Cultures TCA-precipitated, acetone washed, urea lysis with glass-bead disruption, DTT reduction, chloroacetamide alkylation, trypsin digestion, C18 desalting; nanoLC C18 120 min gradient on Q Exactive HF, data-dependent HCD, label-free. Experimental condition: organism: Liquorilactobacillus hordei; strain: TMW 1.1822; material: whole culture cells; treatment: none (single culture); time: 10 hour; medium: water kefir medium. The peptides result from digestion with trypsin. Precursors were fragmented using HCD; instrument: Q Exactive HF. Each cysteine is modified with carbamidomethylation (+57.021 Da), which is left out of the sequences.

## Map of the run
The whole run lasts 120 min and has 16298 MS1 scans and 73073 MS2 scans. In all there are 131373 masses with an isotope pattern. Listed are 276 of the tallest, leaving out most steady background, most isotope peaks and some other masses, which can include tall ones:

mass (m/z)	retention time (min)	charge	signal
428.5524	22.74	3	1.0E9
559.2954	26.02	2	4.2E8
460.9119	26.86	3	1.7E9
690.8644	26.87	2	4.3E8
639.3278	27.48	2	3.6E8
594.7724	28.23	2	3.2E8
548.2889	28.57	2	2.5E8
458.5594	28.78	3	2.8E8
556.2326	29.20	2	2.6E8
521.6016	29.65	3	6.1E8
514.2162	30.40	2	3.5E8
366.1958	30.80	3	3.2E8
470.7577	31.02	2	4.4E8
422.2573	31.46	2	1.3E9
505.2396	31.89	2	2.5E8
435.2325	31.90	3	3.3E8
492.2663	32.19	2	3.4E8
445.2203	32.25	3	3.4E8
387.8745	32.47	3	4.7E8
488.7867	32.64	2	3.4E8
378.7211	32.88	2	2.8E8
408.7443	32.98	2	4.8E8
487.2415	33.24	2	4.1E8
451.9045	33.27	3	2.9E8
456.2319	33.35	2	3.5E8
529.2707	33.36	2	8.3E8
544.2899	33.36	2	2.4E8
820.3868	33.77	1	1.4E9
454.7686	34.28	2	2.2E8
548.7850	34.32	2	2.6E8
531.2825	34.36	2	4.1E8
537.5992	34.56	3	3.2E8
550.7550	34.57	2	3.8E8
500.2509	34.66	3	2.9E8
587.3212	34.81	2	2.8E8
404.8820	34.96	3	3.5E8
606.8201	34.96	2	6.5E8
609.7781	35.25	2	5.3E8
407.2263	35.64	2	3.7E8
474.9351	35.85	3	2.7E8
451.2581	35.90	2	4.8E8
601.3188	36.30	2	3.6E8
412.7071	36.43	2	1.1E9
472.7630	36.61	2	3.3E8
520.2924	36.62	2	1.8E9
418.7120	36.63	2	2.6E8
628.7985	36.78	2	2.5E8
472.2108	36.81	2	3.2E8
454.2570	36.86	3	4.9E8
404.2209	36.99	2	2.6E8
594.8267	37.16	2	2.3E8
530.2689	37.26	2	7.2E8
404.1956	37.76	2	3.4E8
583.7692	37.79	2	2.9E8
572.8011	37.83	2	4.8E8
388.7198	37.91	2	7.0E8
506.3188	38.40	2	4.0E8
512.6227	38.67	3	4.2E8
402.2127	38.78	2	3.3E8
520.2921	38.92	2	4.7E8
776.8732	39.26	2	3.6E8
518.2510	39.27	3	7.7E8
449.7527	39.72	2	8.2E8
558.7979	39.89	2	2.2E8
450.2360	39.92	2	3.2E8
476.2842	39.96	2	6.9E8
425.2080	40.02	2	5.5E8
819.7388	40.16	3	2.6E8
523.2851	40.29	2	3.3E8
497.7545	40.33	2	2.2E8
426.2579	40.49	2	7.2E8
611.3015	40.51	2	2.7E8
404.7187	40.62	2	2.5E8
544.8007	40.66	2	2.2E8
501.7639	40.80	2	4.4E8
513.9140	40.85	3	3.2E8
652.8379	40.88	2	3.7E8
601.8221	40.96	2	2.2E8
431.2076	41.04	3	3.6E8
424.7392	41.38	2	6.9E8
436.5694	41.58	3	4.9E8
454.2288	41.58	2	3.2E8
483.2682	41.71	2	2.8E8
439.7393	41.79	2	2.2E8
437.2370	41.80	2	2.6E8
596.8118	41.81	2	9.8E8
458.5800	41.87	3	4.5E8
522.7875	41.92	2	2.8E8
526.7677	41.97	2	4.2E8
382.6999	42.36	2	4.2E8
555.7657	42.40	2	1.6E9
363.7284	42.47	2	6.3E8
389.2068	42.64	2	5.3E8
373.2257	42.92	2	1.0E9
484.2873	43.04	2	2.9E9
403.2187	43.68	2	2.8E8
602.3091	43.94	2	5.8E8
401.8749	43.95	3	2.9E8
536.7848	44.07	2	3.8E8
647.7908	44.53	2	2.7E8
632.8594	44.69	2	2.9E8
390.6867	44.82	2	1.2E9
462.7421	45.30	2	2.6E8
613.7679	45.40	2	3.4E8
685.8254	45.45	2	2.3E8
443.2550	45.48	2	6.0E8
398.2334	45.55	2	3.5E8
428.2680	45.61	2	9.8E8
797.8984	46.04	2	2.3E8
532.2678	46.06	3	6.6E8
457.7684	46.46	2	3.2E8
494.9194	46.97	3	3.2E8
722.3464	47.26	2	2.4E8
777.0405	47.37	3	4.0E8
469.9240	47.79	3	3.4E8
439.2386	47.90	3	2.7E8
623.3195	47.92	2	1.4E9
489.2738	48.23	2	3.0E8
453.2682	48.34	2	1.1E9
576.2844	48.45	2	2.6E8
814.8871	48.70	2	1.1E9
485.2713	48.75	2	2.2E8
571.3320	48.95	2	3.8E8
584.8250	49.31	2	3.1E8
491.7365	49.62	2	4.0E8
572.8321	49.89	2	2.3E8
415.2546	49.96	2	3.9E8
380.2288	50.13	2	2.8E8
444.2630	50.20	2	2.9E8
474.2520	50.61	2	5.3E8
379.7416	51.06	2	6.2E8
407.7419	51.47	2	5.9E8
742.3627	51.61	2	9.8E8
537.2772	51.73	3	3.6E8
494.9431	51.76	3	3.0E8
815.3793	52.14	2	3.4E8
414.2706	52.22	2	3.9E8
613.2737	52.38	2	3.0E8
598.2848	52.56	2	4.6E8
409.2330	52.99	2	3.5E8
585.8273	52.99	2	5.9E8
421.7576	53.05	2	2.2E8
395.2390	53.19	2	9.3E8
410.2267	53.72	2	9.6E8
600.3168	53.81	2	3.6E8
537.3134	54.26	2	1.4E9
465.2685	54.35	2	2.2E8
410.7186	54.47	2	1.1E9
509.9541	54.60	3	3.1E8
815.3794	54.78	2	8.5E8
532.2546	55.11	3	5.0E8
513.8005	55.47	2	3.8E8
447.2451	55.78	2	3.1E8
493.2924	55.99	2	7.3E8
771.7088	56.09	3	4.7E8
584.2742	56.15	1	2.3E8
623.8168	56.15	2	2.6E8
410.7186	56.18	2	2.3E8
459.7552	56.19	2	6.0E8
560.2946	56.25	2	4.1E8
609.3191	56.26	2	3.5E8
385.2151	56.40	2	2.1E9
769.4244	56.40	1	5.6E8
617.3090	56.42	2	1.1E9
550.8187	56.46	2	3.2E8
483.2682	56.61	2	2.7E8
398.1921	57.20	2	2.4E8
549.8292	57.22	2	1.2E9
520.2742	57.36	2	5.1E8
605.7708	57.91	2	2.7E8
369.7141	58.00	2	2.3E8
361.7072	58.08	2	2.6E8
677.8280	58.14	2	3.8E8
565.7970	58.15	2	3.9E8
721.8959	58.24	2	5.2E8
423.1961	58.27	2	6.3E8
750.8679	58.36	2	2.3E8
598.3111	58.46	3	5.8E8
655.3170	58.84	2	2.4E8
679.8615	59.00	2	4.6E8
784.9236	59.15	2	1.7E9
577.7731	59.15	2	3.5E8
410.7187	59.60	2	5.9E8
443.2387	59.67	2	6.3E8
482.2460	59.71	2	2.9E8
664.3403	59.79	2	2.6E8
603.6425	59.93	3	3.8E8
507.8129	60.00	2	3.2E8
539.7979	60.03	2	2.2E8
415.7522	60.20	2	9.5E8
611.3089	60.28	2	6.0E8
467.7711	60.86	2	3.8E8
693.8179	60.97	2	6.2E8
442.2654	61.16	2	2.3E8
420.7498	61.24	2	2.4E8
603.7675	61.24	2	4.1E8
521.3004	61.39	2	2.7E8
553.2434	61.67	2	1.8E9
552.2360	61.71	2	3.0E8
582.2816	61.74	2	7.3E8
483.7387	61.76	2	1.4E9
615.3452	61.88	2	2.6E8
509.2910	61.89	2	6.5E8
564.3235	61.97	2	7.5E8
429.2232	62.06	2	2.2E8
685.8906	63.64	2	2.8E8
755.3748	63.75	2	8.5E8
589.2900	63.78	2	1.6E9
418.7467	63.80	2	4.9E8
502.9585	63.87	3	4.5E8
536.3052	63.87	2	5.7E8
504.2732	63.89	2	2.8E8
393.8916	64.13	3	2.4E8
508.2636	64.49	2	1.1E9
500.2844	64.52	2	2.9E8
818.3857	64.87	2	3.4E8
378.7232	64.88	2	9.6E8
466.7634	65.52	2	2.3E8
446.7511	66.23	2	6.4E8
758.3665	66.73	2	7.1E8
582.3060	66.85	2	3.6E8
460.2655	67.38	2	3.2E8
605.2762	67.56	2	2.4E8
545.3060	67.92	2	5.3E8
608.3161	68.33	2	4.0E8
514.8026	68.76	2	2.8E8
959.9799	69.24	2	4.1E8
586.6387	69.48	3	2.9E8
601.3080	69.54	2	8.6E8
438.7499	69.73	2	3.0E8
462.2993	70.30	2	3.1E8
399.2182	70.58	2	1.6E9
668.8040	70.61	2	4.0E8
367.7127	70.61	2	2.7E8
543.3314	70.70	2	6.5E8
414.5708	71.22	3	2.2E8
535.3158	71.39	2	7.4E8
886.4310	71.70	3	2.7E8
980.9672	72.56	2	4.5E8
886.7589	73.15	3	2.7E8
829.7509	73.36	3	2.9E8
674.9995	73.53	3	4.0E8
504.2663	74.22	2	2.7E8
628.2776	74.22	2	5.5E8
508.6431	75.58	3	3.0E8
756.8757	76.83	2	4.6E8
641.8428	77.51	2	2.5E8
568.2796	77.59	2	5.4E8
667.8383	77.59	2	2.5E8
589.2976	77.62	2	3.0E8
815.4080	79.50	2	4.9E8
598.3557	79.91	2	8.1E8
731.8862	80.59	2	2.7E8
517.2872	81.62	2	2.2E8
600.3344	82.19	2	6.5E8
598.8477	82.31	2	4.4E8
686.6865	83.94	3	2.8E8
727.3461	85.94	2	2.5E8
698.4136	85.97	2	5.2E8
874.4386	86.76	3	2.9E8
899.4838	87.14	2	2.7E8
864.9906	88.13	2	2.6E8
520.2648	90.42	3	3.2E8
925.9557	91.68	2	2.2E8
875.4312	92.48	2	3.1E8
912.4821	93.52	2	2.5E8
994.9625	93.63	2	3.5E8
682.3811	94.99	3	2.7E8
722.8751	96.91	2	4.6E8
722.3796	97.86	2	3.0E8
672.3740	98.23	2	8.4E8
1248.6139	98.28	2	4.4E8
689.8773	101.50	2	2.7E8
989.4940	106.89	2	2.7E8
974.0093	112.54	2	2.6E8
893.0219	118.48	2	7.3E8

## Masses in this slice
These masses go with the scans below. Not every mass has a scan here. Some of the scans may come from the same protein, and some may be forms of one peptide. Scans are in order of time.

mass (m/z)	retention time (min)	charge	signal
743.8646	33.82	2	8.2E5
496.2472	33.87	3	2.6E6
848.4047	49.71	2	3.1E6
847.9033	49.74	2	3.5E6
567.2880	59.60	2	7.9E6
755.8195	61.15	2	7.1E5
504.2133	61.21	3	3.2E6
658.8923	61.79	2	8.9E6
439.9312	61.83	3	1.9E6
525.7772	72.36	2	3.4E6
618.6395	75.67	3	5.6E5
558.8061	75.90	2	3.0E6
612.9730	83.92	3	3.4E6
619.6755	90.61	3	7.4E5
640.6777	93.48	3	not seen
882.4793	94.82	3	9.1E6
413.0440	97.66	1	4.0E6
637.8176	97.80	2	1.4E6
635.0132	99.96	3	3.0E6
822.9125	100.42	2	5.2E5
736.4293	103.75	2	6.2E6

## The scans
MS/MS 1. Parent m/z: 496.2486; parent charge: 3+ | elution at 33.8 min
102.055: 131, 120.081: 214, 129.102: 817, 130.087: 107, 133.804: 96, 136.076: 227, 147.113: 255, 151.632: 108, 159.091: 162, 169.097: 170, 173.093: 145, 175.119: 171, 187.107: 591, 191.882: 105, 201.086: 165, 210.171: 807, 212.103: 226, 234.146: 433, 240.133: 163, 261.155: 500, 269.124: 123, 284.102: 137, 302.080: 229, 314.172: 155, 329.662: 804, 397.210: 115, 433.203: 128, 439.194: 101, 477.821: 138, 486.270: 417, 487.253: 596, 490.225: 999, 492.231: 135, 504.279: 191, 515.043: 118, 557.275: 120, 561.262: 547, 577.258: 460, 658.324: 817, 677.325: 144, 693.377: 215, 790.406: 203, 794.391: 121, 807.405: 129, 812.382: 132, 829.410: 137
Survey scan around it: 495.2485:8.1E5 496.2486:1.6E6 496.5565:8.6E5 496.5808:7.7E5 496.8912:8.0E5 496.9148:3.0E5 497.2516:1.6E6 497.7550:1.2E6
Putative peptide: EKFVPNGGPAGGDGGK - 0.90
From: GTPase Obg (obgE, A0A3S6QQ17, Liquorilactobacillus hordei)
Peaks accounted for:
a1 102.055
F immonium 120.081
y1-H2O 129.102
y1-NH3 130.087
y1 147.113
internal-PA 169.097
y2-NH3 187.107
internal-PN 212.103
b2-H2O 240.133
y3 261.155
internal-PNG 269.124
y8^2 329.662
y5 433.203
b4-H2O 486.270
b4-NH3 487.253
y6 490.225
y12^2 492.231
b4 504.279
y7 561.262
y8 658.324
b8-NH3 812.382
b8 829.410

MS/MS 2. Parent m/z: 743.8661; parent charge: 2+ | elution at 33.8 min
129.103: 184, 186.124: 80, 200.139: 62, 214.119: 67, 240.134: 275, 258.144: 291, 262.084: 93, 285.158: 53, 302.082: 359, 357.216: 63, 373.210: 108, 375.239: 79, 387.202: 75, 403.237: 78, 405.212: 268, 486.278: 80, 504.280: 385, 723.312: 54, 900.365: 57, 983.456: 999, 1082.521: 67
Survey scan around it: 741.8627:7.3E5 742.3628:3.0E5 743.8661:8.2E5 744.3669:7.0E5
Putative peptide: EKFVPNGGPAGGDGGK - 0.60
From: GTPase Obg (obgE, A0A3S6QQ17, Liquorilactobacillus hordei), if the peptide is right
Peaks accounted for:
y1-H2O 129.103
y2-H2O 186.124
b2-H2O 240.134
b2 258.144
internal-KFV 375.239
b3-H2O 387.202
b3 405.212
b4 504.280
y12 983.456
y13 1082.521

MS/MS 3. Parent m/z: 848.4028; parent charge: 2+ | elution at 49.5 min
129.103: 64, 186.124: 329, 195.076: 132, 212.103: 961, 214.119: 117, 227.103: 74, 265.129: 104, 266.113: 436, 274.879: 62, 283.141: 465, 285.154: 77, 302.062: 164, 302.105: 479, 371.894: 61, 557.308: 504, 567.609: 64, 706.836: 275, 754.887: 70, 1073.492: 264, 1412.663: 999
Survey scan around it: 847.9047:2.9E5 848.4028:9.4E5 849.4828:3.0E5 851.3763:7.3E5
Putative peptide: NPAPEISENGEPGVER via the M+1 peak - 0.90
From: GTPase Obg (obgE, A0A3S6QQ17, Liquorilactobacillus hordei)
Peaks accounted for:
b2-NH3 195.076
b2 212.103
internal-PE 227.103
b3-H2O 265.129
b3-NH3 266.113
b3 283.141
y5 557.308
y13^2 706.836
y10 1073.492
y13 1412.663

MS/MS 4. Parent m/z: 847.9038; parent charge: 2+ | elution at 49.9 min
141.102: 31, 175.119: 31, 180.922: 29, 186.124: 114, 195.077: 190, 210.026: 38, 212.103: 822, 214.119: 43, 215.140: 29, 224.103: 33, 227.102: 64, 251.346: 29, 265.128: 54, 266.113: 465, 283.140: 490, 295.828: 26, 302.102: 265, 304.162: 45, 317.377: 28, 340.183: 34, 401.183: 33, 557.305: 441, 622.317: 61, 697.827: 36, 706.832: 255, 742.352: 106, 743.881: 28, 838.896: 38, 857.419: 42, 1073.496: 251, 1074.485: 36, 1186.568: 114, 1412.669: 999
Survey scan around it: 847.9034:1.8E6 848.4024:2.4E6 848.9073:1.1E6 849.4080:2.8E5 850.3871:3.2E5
Putative peptide: NPAPEISENGEPGVER - 0.99
From: GTPase Obg (obgE, A0A3S6QQ17, Liquorilactobacillus hordei)
Peaks accounted for:
y1 175.119
b2-NH3 195.077
b2 212.103
internal-PE 227.102
b3-H2O 265.128
b3-NH3 266.113
b3 283.140
y2 304.162
y5 557.305
b6 622.317
y13-H2O^2 697.827
y13^2 706.832
y14^2 742.352
parent-H2O^2 838.896
y8 857.419
y10 1073.496
y11 1186.568
y13 1412.669

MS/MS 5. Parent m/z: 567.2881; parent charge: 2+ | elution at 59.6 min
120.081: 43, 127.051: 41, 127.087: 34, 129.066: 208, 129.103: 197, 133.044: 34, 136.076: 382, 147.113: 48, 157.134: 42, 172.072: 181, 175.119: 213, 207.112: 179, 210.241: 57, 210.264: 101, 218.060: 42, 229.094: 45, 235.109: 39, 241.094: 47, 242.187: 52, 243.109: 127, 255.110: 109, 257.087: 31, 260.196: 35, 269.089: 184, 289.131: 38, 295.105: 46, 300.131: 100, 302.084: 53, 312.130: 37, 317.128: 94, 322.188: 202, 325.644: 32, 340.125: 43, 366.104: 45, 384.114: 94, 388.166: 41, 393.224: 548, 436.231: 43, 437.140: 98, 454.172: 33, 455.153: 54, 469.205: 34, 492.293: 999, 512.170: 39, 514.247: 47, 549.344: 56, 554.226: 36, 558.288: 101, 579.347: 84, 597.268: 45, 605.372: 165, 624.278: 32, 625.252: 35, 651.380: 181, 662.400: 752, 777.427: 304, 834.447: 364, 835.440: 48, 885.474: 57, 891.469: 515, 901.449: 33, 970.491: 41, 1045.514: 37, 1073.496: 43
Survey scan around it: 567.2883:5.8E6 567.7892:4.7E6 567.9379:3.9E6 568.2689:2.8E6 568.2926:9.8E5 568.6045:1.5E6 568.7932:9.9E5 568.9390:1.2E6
Putative peptide: AGNGGDGIVAFR - 0.99
From: GTPase Obg (obgE, A0A3S6QQ17, Liquorilactobacillus hordei)
Peaks accounted for:
F immonium 120.081
b2 129.066
internal-GN 172.072
y1 175.119
internal-GNG 229.094
b3 243.109
b4 300.131
y2 322.188
b5-NH3 340.125
y3 393.224
b6-H2O 454.172
b6-NH3 455.153
y4 492.293
b7-NH3 512.170
parent-H2O^2 558.288
y5 605.372
b8-H2O 624.278
y6 662.400
y7 777.427
y8 834.447
y9 891.469
y11-NH3 1045.514

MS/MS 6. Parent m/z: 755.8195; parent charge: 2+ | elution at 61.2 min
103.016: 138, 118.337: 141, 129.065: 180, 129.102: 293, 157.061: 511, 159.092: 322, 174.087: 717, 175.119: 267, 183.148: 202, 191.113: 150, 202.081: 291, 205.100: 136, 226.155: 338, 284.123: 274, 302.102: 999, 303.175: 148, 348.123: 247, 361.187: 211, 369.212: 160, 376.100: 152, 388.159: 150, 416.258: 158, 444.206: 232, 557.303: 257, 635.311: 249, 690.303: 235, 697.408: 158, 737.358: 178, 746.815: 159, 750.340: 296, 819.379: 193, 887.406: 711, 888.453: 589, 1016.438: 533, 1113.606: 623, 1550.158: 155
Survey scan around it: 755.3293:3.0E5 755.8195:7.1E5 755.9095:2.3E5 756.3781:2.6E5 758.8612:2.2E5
Putative peptide: MTDFEHDESIMR - 0.99
From: GTPase Obg (obgE, A0A3S6QQ17, Liquorilactobacillus hordei)
Peaks accounted for:
y1 175.119
a2 205.100
b3 348.123
y7^2 444.206
y5 635.311
y11^2 690.303
parent-H2O^2 746.815
y6 750.340
y7 887.406
y8 1016.438

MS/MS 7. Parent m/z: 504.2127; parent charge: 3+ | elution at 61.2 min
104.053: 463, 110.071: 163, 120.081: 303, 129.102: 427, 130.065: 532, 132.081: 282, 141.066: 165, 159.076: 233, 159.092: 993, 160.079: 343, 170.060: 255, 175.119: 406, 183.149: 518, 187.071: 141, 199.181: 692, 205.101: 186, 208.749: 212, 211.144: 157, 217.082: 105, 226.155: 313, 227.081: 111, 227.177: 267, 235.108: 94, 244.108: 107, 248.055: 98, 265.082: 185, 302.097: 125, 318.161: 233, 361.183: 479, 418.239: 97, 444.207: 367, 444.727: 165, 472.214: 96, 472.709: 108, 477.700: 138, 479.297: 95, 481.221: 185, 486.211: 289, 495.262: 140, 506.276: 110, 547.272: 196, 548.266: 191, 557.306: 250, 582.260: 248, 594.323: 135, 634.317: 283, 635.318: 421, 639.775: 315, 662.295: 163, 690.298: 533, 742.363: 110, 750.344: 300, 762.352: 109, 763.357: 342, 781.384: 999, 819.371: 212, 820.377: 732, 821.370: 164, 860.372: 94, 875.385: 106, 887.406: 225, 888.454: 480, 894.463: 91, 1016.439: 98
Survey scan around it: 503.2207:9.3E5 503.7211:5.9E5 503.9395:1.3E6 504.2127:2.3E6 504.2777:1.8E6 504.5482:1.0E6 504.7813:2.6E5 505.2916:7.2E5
Same neutral mass as scan 6, in a different charge state and at about the same time. The peaks in common include scan 6's y1, y5, y6, y7, y7^2, y8 and y11^2.
Putative peptide: MTDFEHDESIMR - 0.99
From: GTPase Obg (obgE, A0A3S6QQ17, Liquorilactobacillus hordei)
Peaks accounted for:
M immonium 104.053
H immonium 110.071
F immonium 120.081
y1 175.119
a2 205.101
y5^2 318.161
y7^2 444.207
y4 506.276
y9^2 582.260
y5 635.318
y10^2 639.775
y11^2 690.298
y6 750.344
y7 887.406
y8 1016.439

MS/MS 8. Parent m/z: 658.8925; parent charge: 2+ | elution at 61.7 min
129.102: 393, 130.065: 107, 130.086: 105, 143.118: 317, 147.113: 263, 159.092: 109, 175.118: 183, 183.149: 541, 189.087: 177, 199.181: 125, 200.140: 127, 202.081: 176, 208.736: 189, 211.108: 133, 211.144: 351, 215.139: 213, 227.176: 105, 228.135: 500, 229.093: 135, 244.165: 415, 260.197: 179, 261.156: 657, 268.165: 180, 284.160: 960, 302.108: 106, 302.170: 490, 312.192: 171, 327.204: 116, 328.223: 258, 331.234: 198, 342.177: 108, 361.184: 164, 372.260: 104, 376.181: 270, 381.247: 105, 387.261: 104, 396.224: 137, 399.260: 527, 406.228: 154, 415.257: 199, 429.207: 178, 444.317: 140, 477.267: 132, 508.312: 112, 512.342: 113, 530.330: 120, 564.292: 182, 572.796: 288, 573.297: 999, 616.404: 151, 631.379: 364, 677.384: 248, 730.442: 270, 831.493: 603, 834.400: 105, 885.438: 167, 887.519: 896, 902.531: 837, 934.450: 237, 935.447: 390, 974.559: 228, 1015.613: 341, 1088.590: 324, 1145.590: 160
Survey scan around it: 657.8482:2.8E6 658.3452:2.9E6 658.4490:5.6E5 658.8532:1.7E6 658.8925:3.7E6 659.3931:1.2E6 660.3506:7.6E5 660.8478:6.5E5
Putative peptide: STLLATVTSAKPK - 0.99
From: GTPase Obg (obgE, A0A3S6QQ17, Liquorilactobacillus hordei)
Peaks accounted for:
y1-H2O 129.102
y1-NH3 130.086
y1 147.113
b2 189.087
y2 244.165
b3-H2O 284.160
b3 302.170
internal-TLL 328.223
y3 372.260
a4 387.261
internal-TLLA 399.260
b4 415.257
y10^2 508.312
y5 530.330
y6 631.379
y7 730.442
y8 831.493
y9 902.531
y10 1015.613

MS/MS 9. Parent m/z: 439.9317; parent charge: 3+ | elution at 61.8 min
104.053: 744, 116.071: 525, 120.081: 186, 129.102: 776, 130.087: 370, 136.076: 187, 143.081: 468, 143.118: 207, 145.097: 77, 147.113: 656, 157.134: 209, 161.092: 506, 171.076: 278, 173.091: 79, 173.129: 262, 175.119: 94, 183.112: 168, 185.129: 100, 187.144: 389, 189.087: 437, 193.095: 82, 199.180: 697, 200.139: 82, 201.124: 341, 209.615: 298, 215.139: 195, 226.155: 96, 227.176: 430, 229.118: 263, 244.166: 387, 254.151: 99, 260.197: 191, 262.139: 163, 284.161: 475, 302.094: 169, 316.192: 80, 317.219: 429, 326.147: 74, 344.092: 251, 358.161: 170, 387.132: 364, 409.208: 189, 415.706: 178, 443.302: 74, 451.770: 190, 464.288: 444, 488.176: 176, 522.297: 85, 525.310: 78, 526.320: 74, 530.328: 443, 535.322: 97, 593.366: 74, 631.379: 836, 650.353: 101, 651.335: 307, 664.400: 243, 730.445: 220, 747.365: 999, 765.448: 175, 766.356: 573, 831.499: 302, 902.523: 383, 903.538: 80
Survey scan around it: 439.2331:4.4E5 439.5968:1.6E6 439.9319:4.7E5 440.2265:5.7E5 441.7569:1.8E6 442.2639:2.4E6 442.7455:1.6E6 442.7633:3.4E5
Putative peptide: STLLATVTSAKPK via the M+1 peak - 0.99
From: GTPase Obg (obgE, A0A3S6QQ17, Liquorilactobacillus hordei)
Peaks accounted for:
y1-H2O 129.102
y1-NH3 130.087
y1 147.113
a2 161.092
b2-H2O 171.076
b2 189.087
y2-H2O 226.155
y2 244.166
b3-H2O 284.161
y6^2 316.192
y4 443.302
y9^2 451.770
y5 530.328
y6 631.379
y7 730.445
y8 831.499
y9 902.523

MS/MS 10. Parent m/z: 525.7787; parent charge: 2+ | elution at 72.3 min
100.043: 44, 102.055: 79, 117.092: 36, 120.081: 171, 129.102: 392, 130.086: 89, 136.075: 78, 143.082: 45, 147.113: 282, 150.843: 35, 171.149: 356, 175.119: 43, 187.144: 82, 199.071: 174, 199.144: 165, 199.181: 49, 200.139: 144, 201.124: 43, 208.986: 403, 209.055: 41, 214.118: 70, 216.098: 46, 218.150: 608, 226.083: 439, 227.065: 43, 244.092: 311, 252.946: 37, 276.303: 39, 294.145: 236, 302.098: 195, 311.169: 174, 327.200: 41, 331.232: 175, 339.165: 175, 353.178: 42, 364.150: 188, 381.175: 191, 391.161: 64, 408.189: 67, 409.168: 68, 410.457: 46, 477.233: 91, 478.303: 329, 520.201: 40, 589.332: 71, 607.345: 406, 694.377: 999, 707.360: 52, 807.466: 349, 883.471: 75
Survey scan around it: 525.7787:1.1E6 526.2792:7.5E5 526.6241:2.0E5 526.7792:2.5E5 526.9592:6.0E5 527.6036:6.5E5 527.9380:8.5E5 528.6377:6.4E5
Putative peptide: ENLSEFIAK - 0.99
From: GTPase Obg (obgE, A0A3S6QQ17, Liquorilactobacillus hordei)
Peaks accounted for:
a1 102.055
F immonium 120.081
y1-H2O 129.102
y1-NH3 130.086
y1 147.113
y2-H2O 200.139
y2-NH3 201.124
a2 216.098
y2 218.150
b2-H2O 226.083
b2-NH3 227.065
b2 244.092
y3 331.232
b3-H2O 339.165
internal-SEF 364.150
internal-LSEF 477.233
y4 478.303
y5-H2O 589.332
y5 607.345
y6 694.377
y7 807.466

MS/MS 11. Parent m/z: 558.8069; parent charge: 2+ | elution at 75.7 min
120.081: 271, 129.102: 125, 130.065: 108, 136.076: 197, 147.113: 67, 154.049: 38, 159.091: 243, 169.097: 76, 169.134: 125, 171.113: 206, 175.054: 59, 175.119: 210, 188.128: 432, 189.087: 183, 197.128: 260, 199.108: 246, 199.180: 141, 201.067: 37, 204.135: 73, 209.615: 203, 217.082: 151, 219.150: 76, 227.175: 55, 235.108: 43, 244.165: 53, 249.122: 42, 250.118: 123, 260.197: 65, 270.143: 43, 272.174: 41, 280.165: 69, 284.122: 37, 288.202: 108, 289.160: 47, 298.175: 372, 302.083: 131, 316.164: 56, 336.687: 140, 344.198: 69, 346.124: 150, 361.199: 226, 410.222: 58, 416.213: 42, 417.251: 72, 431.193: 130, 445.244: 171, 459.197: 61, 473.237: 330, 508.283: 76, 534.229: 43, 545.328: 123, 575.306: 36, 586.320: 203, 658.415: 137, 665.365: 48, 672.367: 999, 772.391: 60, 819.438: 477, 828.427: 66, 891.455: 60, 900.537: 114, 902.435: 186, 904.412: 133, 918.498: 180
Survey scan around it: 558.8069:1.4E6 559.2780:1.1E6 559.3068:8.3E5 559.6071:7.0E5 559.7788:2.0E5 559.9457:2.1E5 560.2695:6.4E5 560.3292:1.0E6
Putative peptide: TPVFPTLADR - 0.99
From: GTPase Obg (obgE, A0A3S6QQ17, Liquorilactobacillus hordei)
Peaks accounted for:
F immonium 120.081
a2 171.113
y1 175.119
b2 199.108
b3-H2O 280.165
b3 298.175
y6^2 336.687
internal-PVF 344.198
y7^2 410.222
a4 417.251
b4 445.244
y9^2 508.283
y6 672.367
y7 819.438
y8 918.498
Another precursor seems to contribute: SEEIIGEVIK/2 at m/z 558.81, with y1 147.113, b2 217.082, y2 260.197, b3 346.124, y5 545.328, y6 658.415, y8 900.537

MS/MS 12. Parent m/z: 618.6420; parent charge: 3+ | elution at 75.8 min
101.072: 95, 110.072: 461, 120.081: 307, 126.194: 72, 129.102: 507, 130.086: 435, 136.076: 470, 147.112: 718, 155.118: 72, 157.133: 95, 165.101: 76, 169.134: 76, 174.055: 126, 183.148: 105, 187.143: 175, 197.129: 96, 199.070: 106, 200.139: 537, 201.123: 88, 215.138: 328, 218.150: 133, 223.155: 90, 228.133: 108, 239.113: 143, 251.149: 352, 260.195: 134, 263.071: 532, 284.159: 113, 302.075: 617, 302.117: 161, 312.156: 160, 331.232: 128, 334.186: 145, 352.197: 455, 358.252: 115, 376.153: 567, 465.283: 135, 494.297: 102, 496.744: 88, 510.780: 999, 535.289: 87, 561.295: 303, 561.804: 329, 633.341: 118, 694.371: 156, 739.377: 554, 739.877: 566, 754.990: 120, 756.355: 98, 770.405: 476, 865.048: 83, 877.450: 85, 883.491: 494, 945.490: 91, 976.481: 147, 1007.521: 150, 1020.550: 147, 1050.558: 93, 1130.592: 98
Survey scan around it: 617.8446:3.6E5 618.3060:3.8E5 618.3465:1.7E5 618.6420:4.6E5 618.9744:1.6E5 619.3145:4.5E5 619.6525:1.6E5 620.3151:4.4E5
Putative peptide: M[+15.9949]DLPDSKENLSEFIAK via the M+1 peak - 0.99
From: GTPase Obg (obgE, A0A3S6QQ17, Liquorilactobacillus hordei)
Peaks accounted for:
F immonium 120.081
y1-H2O 129.102
y1-NH3 130.086
y1 147.112
b2-CH4SO 199.070
y2-H2O 200.139
y2-NH3 201.123
y2 218.150
b2 263.071
b3-CH4SO 312.156
y3 331.232
b3 376.153
y11^2 633.341
y6 694.371
y13^2 739.377
y13^2 iso1 739.877
y9 1050.558

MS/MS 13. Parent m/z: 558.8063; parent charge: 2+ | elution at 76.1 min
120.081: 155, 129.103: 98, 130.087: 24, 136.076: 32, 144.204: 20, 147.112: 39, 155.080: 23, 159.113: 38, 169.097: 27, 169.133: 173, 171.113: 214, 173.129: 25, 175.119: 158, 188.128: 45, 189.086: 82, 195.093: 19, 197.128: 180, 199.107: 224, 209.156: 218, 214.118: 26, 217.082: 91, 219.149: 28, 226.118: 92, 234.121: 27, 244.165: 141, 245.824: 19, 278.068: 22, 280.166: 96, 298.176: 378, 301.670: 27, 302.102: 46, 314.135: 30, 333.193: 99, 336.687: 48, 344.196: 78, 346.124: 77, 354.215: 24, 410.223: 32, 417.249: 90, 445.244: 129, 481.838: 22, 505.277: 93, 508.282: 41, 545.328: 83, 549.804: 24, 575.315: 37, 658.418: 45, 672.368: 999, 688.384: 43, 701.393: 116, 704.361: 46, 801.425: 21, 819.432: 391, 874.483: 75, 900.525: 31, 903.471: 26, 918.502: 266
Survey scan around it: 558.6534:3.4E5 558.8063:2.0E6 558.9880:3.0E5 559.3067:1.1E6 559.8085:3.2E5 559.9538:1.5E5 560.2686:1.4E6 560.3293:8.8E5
The same precursor as scan 11 and at about the same time. The peaks in common include that scan's b4, y1, y6, y6^2, y7, y7^2, y8 and y9^2.
Putative peptide: TPVFPTLADR - 0.99
From: GTPase Obg (obgE, A0A3S6QQ17, Liquorilactobacillus hordei)
Peaks accounted for:
F immonium 120.081
internal-PV-CO 169.133
a2 171.113
y1 175.119
internal-PV 197.128
b2 199.107
b3-H2O 280.166
b3 298.176
y6^2 336.687
internal-PVF 344.196
y7^2 410.223
a4 417.249
b4 445.244
y9^2 508.282
parent-H2O^2 549.804
y5 575.315
y6 672.368
y7-H2O 801.425
y7 819.432
y8 918.502

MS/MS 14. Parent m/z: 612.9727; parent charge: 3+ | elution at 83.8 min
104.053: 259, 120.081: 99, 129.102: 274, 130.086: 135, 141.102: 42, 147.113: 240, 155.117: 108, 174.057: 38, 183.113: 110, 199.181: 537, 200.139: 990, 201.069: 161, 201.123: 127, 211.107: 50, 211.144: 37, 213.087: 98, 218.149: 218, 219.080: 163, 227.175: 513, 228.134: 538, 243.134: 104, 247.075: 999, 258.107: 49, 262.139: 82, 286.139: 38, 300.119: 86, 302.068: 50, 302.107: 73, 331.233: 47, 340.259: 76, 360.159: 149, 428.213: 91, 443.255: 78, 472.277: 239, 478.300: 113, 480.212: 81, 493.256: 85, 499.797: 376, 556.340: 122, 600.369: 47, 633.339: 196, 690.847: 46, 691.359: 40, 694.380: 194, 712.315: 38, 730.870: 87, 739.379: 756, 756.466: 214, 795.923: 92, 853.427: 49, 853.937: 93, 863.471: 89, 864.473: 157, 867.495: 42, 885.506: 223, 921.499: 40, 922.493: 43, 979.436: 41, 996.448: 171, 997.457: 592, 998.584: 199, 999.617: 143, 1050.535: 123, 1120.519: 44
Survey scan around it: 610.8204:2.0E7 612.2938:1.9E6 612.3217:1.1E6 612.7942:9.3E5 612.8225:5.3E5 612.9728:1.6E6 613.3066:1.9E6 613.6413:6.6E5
Relative to scan 10, the neutral mass is about 786.35 Da heavier. The peaks in common include scan 10's y1, y2, y3, y4 and y6.
Putative peptide: MDLPDSKENLSEFIAK - 0.99
From: GTPase Obg (obgE, A0A3S6QQ17, Liquorilactobacillus hordei)
Peaks accounted for:
M immonium 104.053
F immonium 120.081
y1-H2O 129.102
y1-NH3 130.086
y1 147.113
y2-H2O 200.139
y2-NH3 201.123
y2 218.149
a2 219.080
b2 247.075
internal-PDS 300.119
y3 331.233
b3 360.159
internal-PDSK 428.213
y4 478.300
y13^3 493.256
y11^2 633.339
y12^2 690.847
y6 694.380
y13-NH3^2 730.870
y13^2 739.379
y14^2 795.923
y15^2 853.427
y8 921.499
y9 1050.535

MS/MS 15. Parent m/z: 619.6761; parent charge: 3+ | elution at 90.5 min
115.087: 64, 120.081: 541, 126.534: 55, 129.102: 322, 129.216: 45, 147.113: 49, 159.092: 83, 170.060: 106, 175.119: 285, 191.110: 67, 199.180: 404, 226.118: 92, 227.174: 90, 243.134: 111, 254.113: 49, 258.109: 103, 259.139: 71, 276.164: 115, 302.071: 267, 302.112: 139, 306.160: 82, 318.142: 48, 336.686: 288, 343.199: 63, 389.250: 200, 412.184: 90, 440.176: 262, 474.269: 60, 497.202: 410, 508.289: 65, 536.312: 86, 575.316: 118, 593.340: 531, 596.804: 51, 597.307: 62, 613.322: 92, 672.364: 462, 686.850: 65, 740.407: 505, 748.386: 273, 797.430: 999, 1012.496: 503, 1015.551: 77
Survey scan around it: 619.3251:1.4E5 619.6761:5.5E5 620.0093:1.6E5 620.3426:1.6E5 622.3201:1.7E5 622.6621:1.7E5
Compared with scan 11, the neutral mass is about 740.41 Da heavier. Recurring here: scan 11's y1, y6, y6^2 and y9^2.
Putative peptide: AADLLEKTPVFPTLADR - 0.90
From: GTPase Obg (obgE, A0A3S6QQ17, Liquorilactobacillus hordei)
Peaks accounted for:
a2 115.087
F immonium 120.081
y1 175.119
b3 258.109
y6^2 336.686
y4 474.269
y9^2 508.289
y5 575.316
b11^2 593.340
b6 613.322
y6 672.364
b14-NH3^2 740.407
y9 1015.551

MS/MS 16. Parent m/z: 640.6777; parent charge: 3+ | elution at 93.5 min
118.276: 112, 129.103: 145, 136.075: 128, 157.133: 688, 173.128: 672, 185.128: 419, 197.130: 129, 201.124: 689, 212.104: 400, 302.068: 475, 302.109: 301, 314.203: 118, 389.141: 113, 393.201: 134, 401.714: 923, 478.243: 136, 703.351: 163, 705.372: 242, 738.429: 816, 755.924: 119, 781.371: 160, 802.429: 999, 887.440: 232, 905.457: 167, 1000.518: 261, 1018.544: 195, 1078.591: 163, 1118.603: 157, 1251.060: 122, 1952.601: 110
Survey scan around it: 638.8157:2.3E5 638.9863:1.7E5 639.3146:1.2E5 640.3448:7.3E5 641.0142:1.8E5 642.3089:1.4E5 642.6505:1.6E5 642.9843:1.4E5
Putative peptide: IAAYHFTTLVPNLGM[+15.9949]VR via the M+1 peak - 0.90
From: GTPase Obg (obgE, A0A3S6QQ17, Liquorilactobacillus hordei)
Peaks accounted for:
Y immonium 136.075
a2 157.133
b2 185.128
internal-VP 197.130
internal-PN 212.104
y7-NH3^2 393.201
y7^2 401.714
y4 478.243
b6 703.351
y6 705.372
y7-CH4SO 738.429
y7 802.429
b8-H2O 887.440
b8 905.457
b9-H2O 1000.518
b9 1018.544

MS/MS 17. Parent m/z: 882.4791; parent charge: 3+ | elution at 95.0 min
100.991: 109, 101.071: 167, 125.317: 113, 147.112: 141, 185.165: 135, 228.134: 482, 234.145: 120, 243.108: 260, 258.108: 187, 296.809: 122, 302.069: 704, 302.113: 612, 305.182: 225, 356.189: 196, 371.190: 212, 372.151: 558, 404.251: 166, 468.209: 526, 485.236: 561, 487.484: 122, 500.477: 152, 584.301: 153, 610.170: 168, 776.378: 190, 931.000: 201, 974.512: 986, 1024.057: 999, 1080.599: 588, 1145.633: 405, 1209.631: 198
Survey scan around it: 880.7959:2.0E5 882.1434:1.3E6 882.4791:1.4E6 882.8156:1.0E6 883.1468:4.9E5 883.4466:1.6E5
Putative peptide: INQELVSYDETLLERPQIVVASK via the M+1 peak - 0.90
From: GTPase Obg (obgE, A0A3S6QQ17, Liquorilactobacillus hordei)
Peaks accounted for:
Q immonium 101.071
y1 147.112
b2 228.134
y2 234.145
internal-NQ 243.108
internal-QE 258.108
y3 305.182
b3 356.189
internal-QEL 371.190
internal-NQE 372.151
y4 404.251
b4-NH3 468.209
b4 485.236
y16^2 931.000
y17^2 974.512
y18^2 1024.057
y19^2 1080.599

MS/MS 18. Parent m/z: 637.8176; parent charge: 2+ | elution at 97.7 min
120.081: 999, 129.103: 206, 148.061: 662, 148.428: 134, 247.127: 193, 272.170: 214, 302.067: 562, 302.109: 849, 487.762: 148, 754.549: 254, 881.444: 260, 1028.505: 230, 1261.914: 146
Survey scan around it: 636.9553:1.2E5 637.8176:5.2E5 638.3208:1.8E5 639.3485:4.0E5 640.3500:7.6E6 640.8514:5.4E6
Putative peptide: IDKFTFEFVE - 0.90
From: GTPase Obg (obgE, A0A3S6QQ17, Liquorilactobacillus hordei)
Peaks accounted for:
F immonium 120.081
y1 148.061
y2 247.127
b7 881.444
b8 1028.505

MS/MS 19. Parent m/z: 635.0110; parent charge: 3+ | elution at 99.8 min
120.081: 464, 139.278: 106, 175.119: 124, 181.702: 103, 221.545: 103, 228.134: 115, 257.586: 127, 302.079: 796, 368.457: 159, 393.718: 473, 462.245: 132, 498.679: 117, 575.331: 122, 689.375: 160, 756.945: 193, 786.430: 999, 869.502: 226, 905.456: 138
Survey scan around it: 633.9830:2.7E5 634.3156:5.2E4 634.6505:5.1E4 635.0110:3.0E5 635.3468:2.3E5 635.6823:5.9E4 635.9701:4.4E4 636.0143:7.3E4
Putative peptide: IAAYHFTTLVPNLGMVR - 0.90
From: GTPase Obg (obgE, A0A3S6QQ17, Liquorilactobacillus hordei)
Peaks accounted for:
F immonium 120.081
y1 175.119
internal-NL 228.134
y7^2 393.718
y4 462.245
y5 575.331
y6 689.375
y7 786.430
b8 905.456

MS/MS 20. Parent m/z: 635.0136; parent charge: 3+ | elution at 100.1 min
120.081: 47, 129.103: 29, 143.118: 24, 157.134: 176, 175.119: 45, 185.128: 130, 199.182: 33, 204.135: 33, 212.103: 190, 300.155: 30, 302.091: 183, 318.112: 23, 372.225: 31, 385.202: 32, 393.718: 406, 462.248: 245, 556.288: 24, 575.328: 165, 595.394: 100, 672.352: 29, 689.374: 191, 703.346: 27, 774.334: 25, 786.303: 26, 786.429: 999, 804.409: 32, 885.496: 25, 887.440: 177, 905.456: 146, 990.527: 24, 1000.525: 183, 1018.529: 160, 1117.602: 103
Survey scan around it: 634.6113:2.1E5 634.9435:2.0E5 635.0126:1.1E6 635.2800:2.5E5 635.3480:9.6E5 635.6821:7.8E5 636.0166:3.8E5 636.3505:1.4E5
Same precursor as scan 19 and at about the same time. The peaks in common include scan 19's b8, y1, y4, y5, y6, y7 and y7^2.
Putative peptide: IAAYHFTTLVPNLGMVR - 0.99
From: GTPase Obg (obgE, A0A3S6QQ17, Liquorilactobacillus hordei)
Peaks accounted for:
F immonium 120.081
a2 157.134
y1 175.119
b2 185.128
internal-PN 212.103
y7-NH3^2 385.202
y7^2 393.718
y4 462.248
b5 556.288
y5 575.328
y6-NH3 672.352
y6 689.374
b6 703.346
y7 786.429
b7 804.409
y8 885.496
b8-H2O 887.440
b8 905.456
b9-H2O 1000.525
b9 1018.529
b10 1117.602

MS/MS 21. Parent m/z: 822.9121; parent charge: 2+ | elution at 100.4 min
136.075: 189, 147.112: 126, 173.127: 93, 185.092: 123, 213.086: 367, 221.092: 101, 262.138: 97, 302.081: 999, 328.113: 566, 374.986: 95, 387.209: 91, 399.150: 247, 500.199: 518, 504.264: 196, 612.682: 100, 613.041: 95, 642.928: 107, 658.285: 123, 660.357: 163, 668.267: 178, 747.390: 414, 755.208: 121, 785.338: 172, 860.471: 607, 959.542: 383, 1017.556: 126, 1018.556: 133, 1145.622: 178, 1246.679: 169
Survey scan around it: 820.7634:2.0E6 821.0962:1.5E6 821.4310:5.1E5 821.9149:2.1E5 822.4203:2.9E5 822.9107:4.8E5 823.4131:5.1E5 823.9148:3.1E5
Putative peptide: DPDATWVLSGVELDK - 0.99
From: GTPase Obg (obgE, A0A3S6QQ17, Liquorilactobacillus hordei)
Peaks accounted for:
y1 147.112
a2 185.092
b2 213.086
y2 262.138
b3 328.113
b4 399.150
b5 500.199
y4 504.264
y6 660.357
b6-H2O 668.267
y7 747.390
b7 785.338
y8 860.471
y9 959.542
y10 1145.622
y11 1246.679

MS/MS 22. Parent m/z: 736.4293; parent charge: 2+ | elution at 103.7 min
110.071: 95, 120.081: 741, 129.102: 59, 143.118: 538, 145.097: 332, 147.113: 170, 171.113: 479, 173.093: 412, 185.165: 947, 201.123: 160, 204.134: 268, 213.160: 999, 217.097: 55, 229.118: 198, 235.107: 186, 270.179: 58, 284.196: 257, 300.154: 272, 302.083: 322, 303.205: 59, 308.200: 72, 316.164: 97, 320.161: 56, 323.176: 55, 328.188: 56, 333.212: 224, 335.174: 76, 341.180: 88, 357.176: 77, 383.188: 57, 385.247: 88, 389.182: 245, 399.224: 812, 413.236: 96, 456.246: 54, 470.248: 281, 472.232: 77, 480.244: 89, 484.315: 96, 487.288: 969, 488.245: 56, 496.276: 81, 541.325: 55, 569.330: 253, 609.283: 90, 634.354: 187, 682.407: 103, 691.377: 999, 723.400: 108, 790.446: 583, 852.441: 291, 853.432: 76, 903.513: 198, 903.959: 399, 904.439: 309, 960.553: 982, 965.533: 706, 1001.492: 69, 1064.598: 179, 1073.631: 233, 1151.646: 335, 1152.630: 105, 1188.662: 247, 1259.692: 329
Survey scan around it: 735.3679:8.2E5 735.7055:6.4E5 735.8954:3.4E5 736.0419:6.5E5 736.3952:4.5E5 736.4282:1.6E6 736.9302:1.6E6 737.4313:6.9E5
Putative peptide: VLADIGLVGFPSVGK - 0.99
From: GTPase Obg (obgE, A0A3S6QQ17, Liquorilactobacillus hordei)
Peaks accounted for:
F immonium 120.081
y1-H2O 129.102
internal-IG-CO 143.118
y1 147.113
internal-IG 171.113
a2 185.165
internal-DI-CO 201.123
y2 204.134
b2 213.160
internal-DI 229.118
internal-GLV 270.179
b3 284.196
internal-LAD 300.154
y3 303.205
internal-PSVG 341.180
internal-ADIG 357.176
internal-GFPS 389.182
b4 399.224
internal-LADI 413.236
y5 487.288
b6 569.330
y6 634.354
b7 682.407
y7 691.377
y8 790.446
y10 960.553
b11-H2O 1064.598
y11 1073.631
b12-H2O 1151.646
y12 1188.662
y13 1259.692

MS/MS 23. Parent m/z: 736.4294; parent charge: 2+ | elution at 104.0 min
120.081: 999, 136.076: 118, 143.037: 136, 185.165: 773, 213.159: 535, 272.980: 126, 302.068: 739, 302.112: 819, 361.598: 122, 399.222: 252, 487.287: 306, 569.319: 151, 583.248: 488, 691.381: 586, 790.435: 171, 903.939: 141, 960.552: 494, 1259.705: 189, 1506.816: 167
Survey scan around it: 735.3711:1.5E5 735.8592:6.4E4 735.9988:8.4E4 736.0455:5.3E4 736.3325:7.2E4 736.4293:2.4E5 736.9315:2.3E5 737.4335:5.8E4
Same precursor as scan 22 and at about the same time. Recurring here: that scan's b2, b4, b6, y5, y7, y8, y10 and y13.
Putative peptide: VLADIGLVGFPSVGK - 0.99
From: GTPase Obg (obgE, A0A3S6QQ17, Liquorilactobacillus hordei)
Peaks accounted for:
F immonium 120.081
a2 185.165
b2 213.159
b4 399.222
y5 487.287
b6 569.319
y7 691.381
y8 790.435
y10 960.552
y13 1259.705

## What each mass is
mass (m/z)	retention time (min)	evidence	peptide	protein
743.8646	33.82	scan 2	EKFVPNGGPAGGDGGK (uncertain)	obgE, if the peptide is right
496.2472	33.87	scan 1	EKFVPNGGPAGGDGGK	obgE
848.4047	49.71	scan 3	NPAPEISENGEPGVER via the M+1 peak	obgE
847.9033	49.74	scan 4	NPAPEISENGEPGVER	obgE
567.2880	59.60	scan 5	AGNGGDGIVAFR	obgE
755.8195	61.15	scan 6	MTDFEHDESIMR	obgE
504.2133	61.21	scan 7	MTDFEHDESIMR	obgE
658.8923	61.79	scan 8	STLLATVTSAKPK	obgE
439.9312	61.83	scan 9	STLLATVTSAKPK via the M+1 peak	obgE
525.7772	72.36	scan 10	ENLSEFIAK	obgE
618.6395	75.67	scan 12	M[+15.9949]DLPDSKENLSEFIAK via the M+1 peak	obgE
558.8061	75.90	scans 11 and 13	TPVFPTLADR	obgE
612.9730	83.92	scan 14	MDLPDSKENLSEFIAK	obgE
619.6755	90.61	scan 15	AADLLEKTPVFPTLADR	obgE
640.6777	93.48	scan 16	IAAYHFTTLVPNLGM[+15.9949]VR via the M+1 peak	obgE
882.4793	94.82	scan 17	INQELVSYDETLLERPQIVVASK via the M+1 peak	obgE
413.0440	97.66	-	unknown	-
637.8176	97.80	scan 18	IDKFTFEFVE	obgE
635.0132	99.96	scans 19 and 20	IAAYHFTTLVPNLGMVR	obgE
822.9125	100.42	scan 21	DPDATWVLSGVELDK	obgE
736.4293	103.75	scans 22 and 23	VLADIGLVGFPSVGK	obgE

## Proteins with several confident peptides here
- Scans 1, 3, 4, 5, 6, 7, 8, 9, 10, 11, 12, 13, 14, 15, 16, 17, 18, 19, 20, 21, 22 and 23: 14 peptides of GTPase Obg (obgE, A0A3S6QQ17, Liquorilactobacillus hordei). These scans cover residues 12-23, 25-40, 134-149, 157-201, 261-299, 330-346, 373-387, 391-402 and 429-438 of its 438 residues. Scan 2 may belong here too.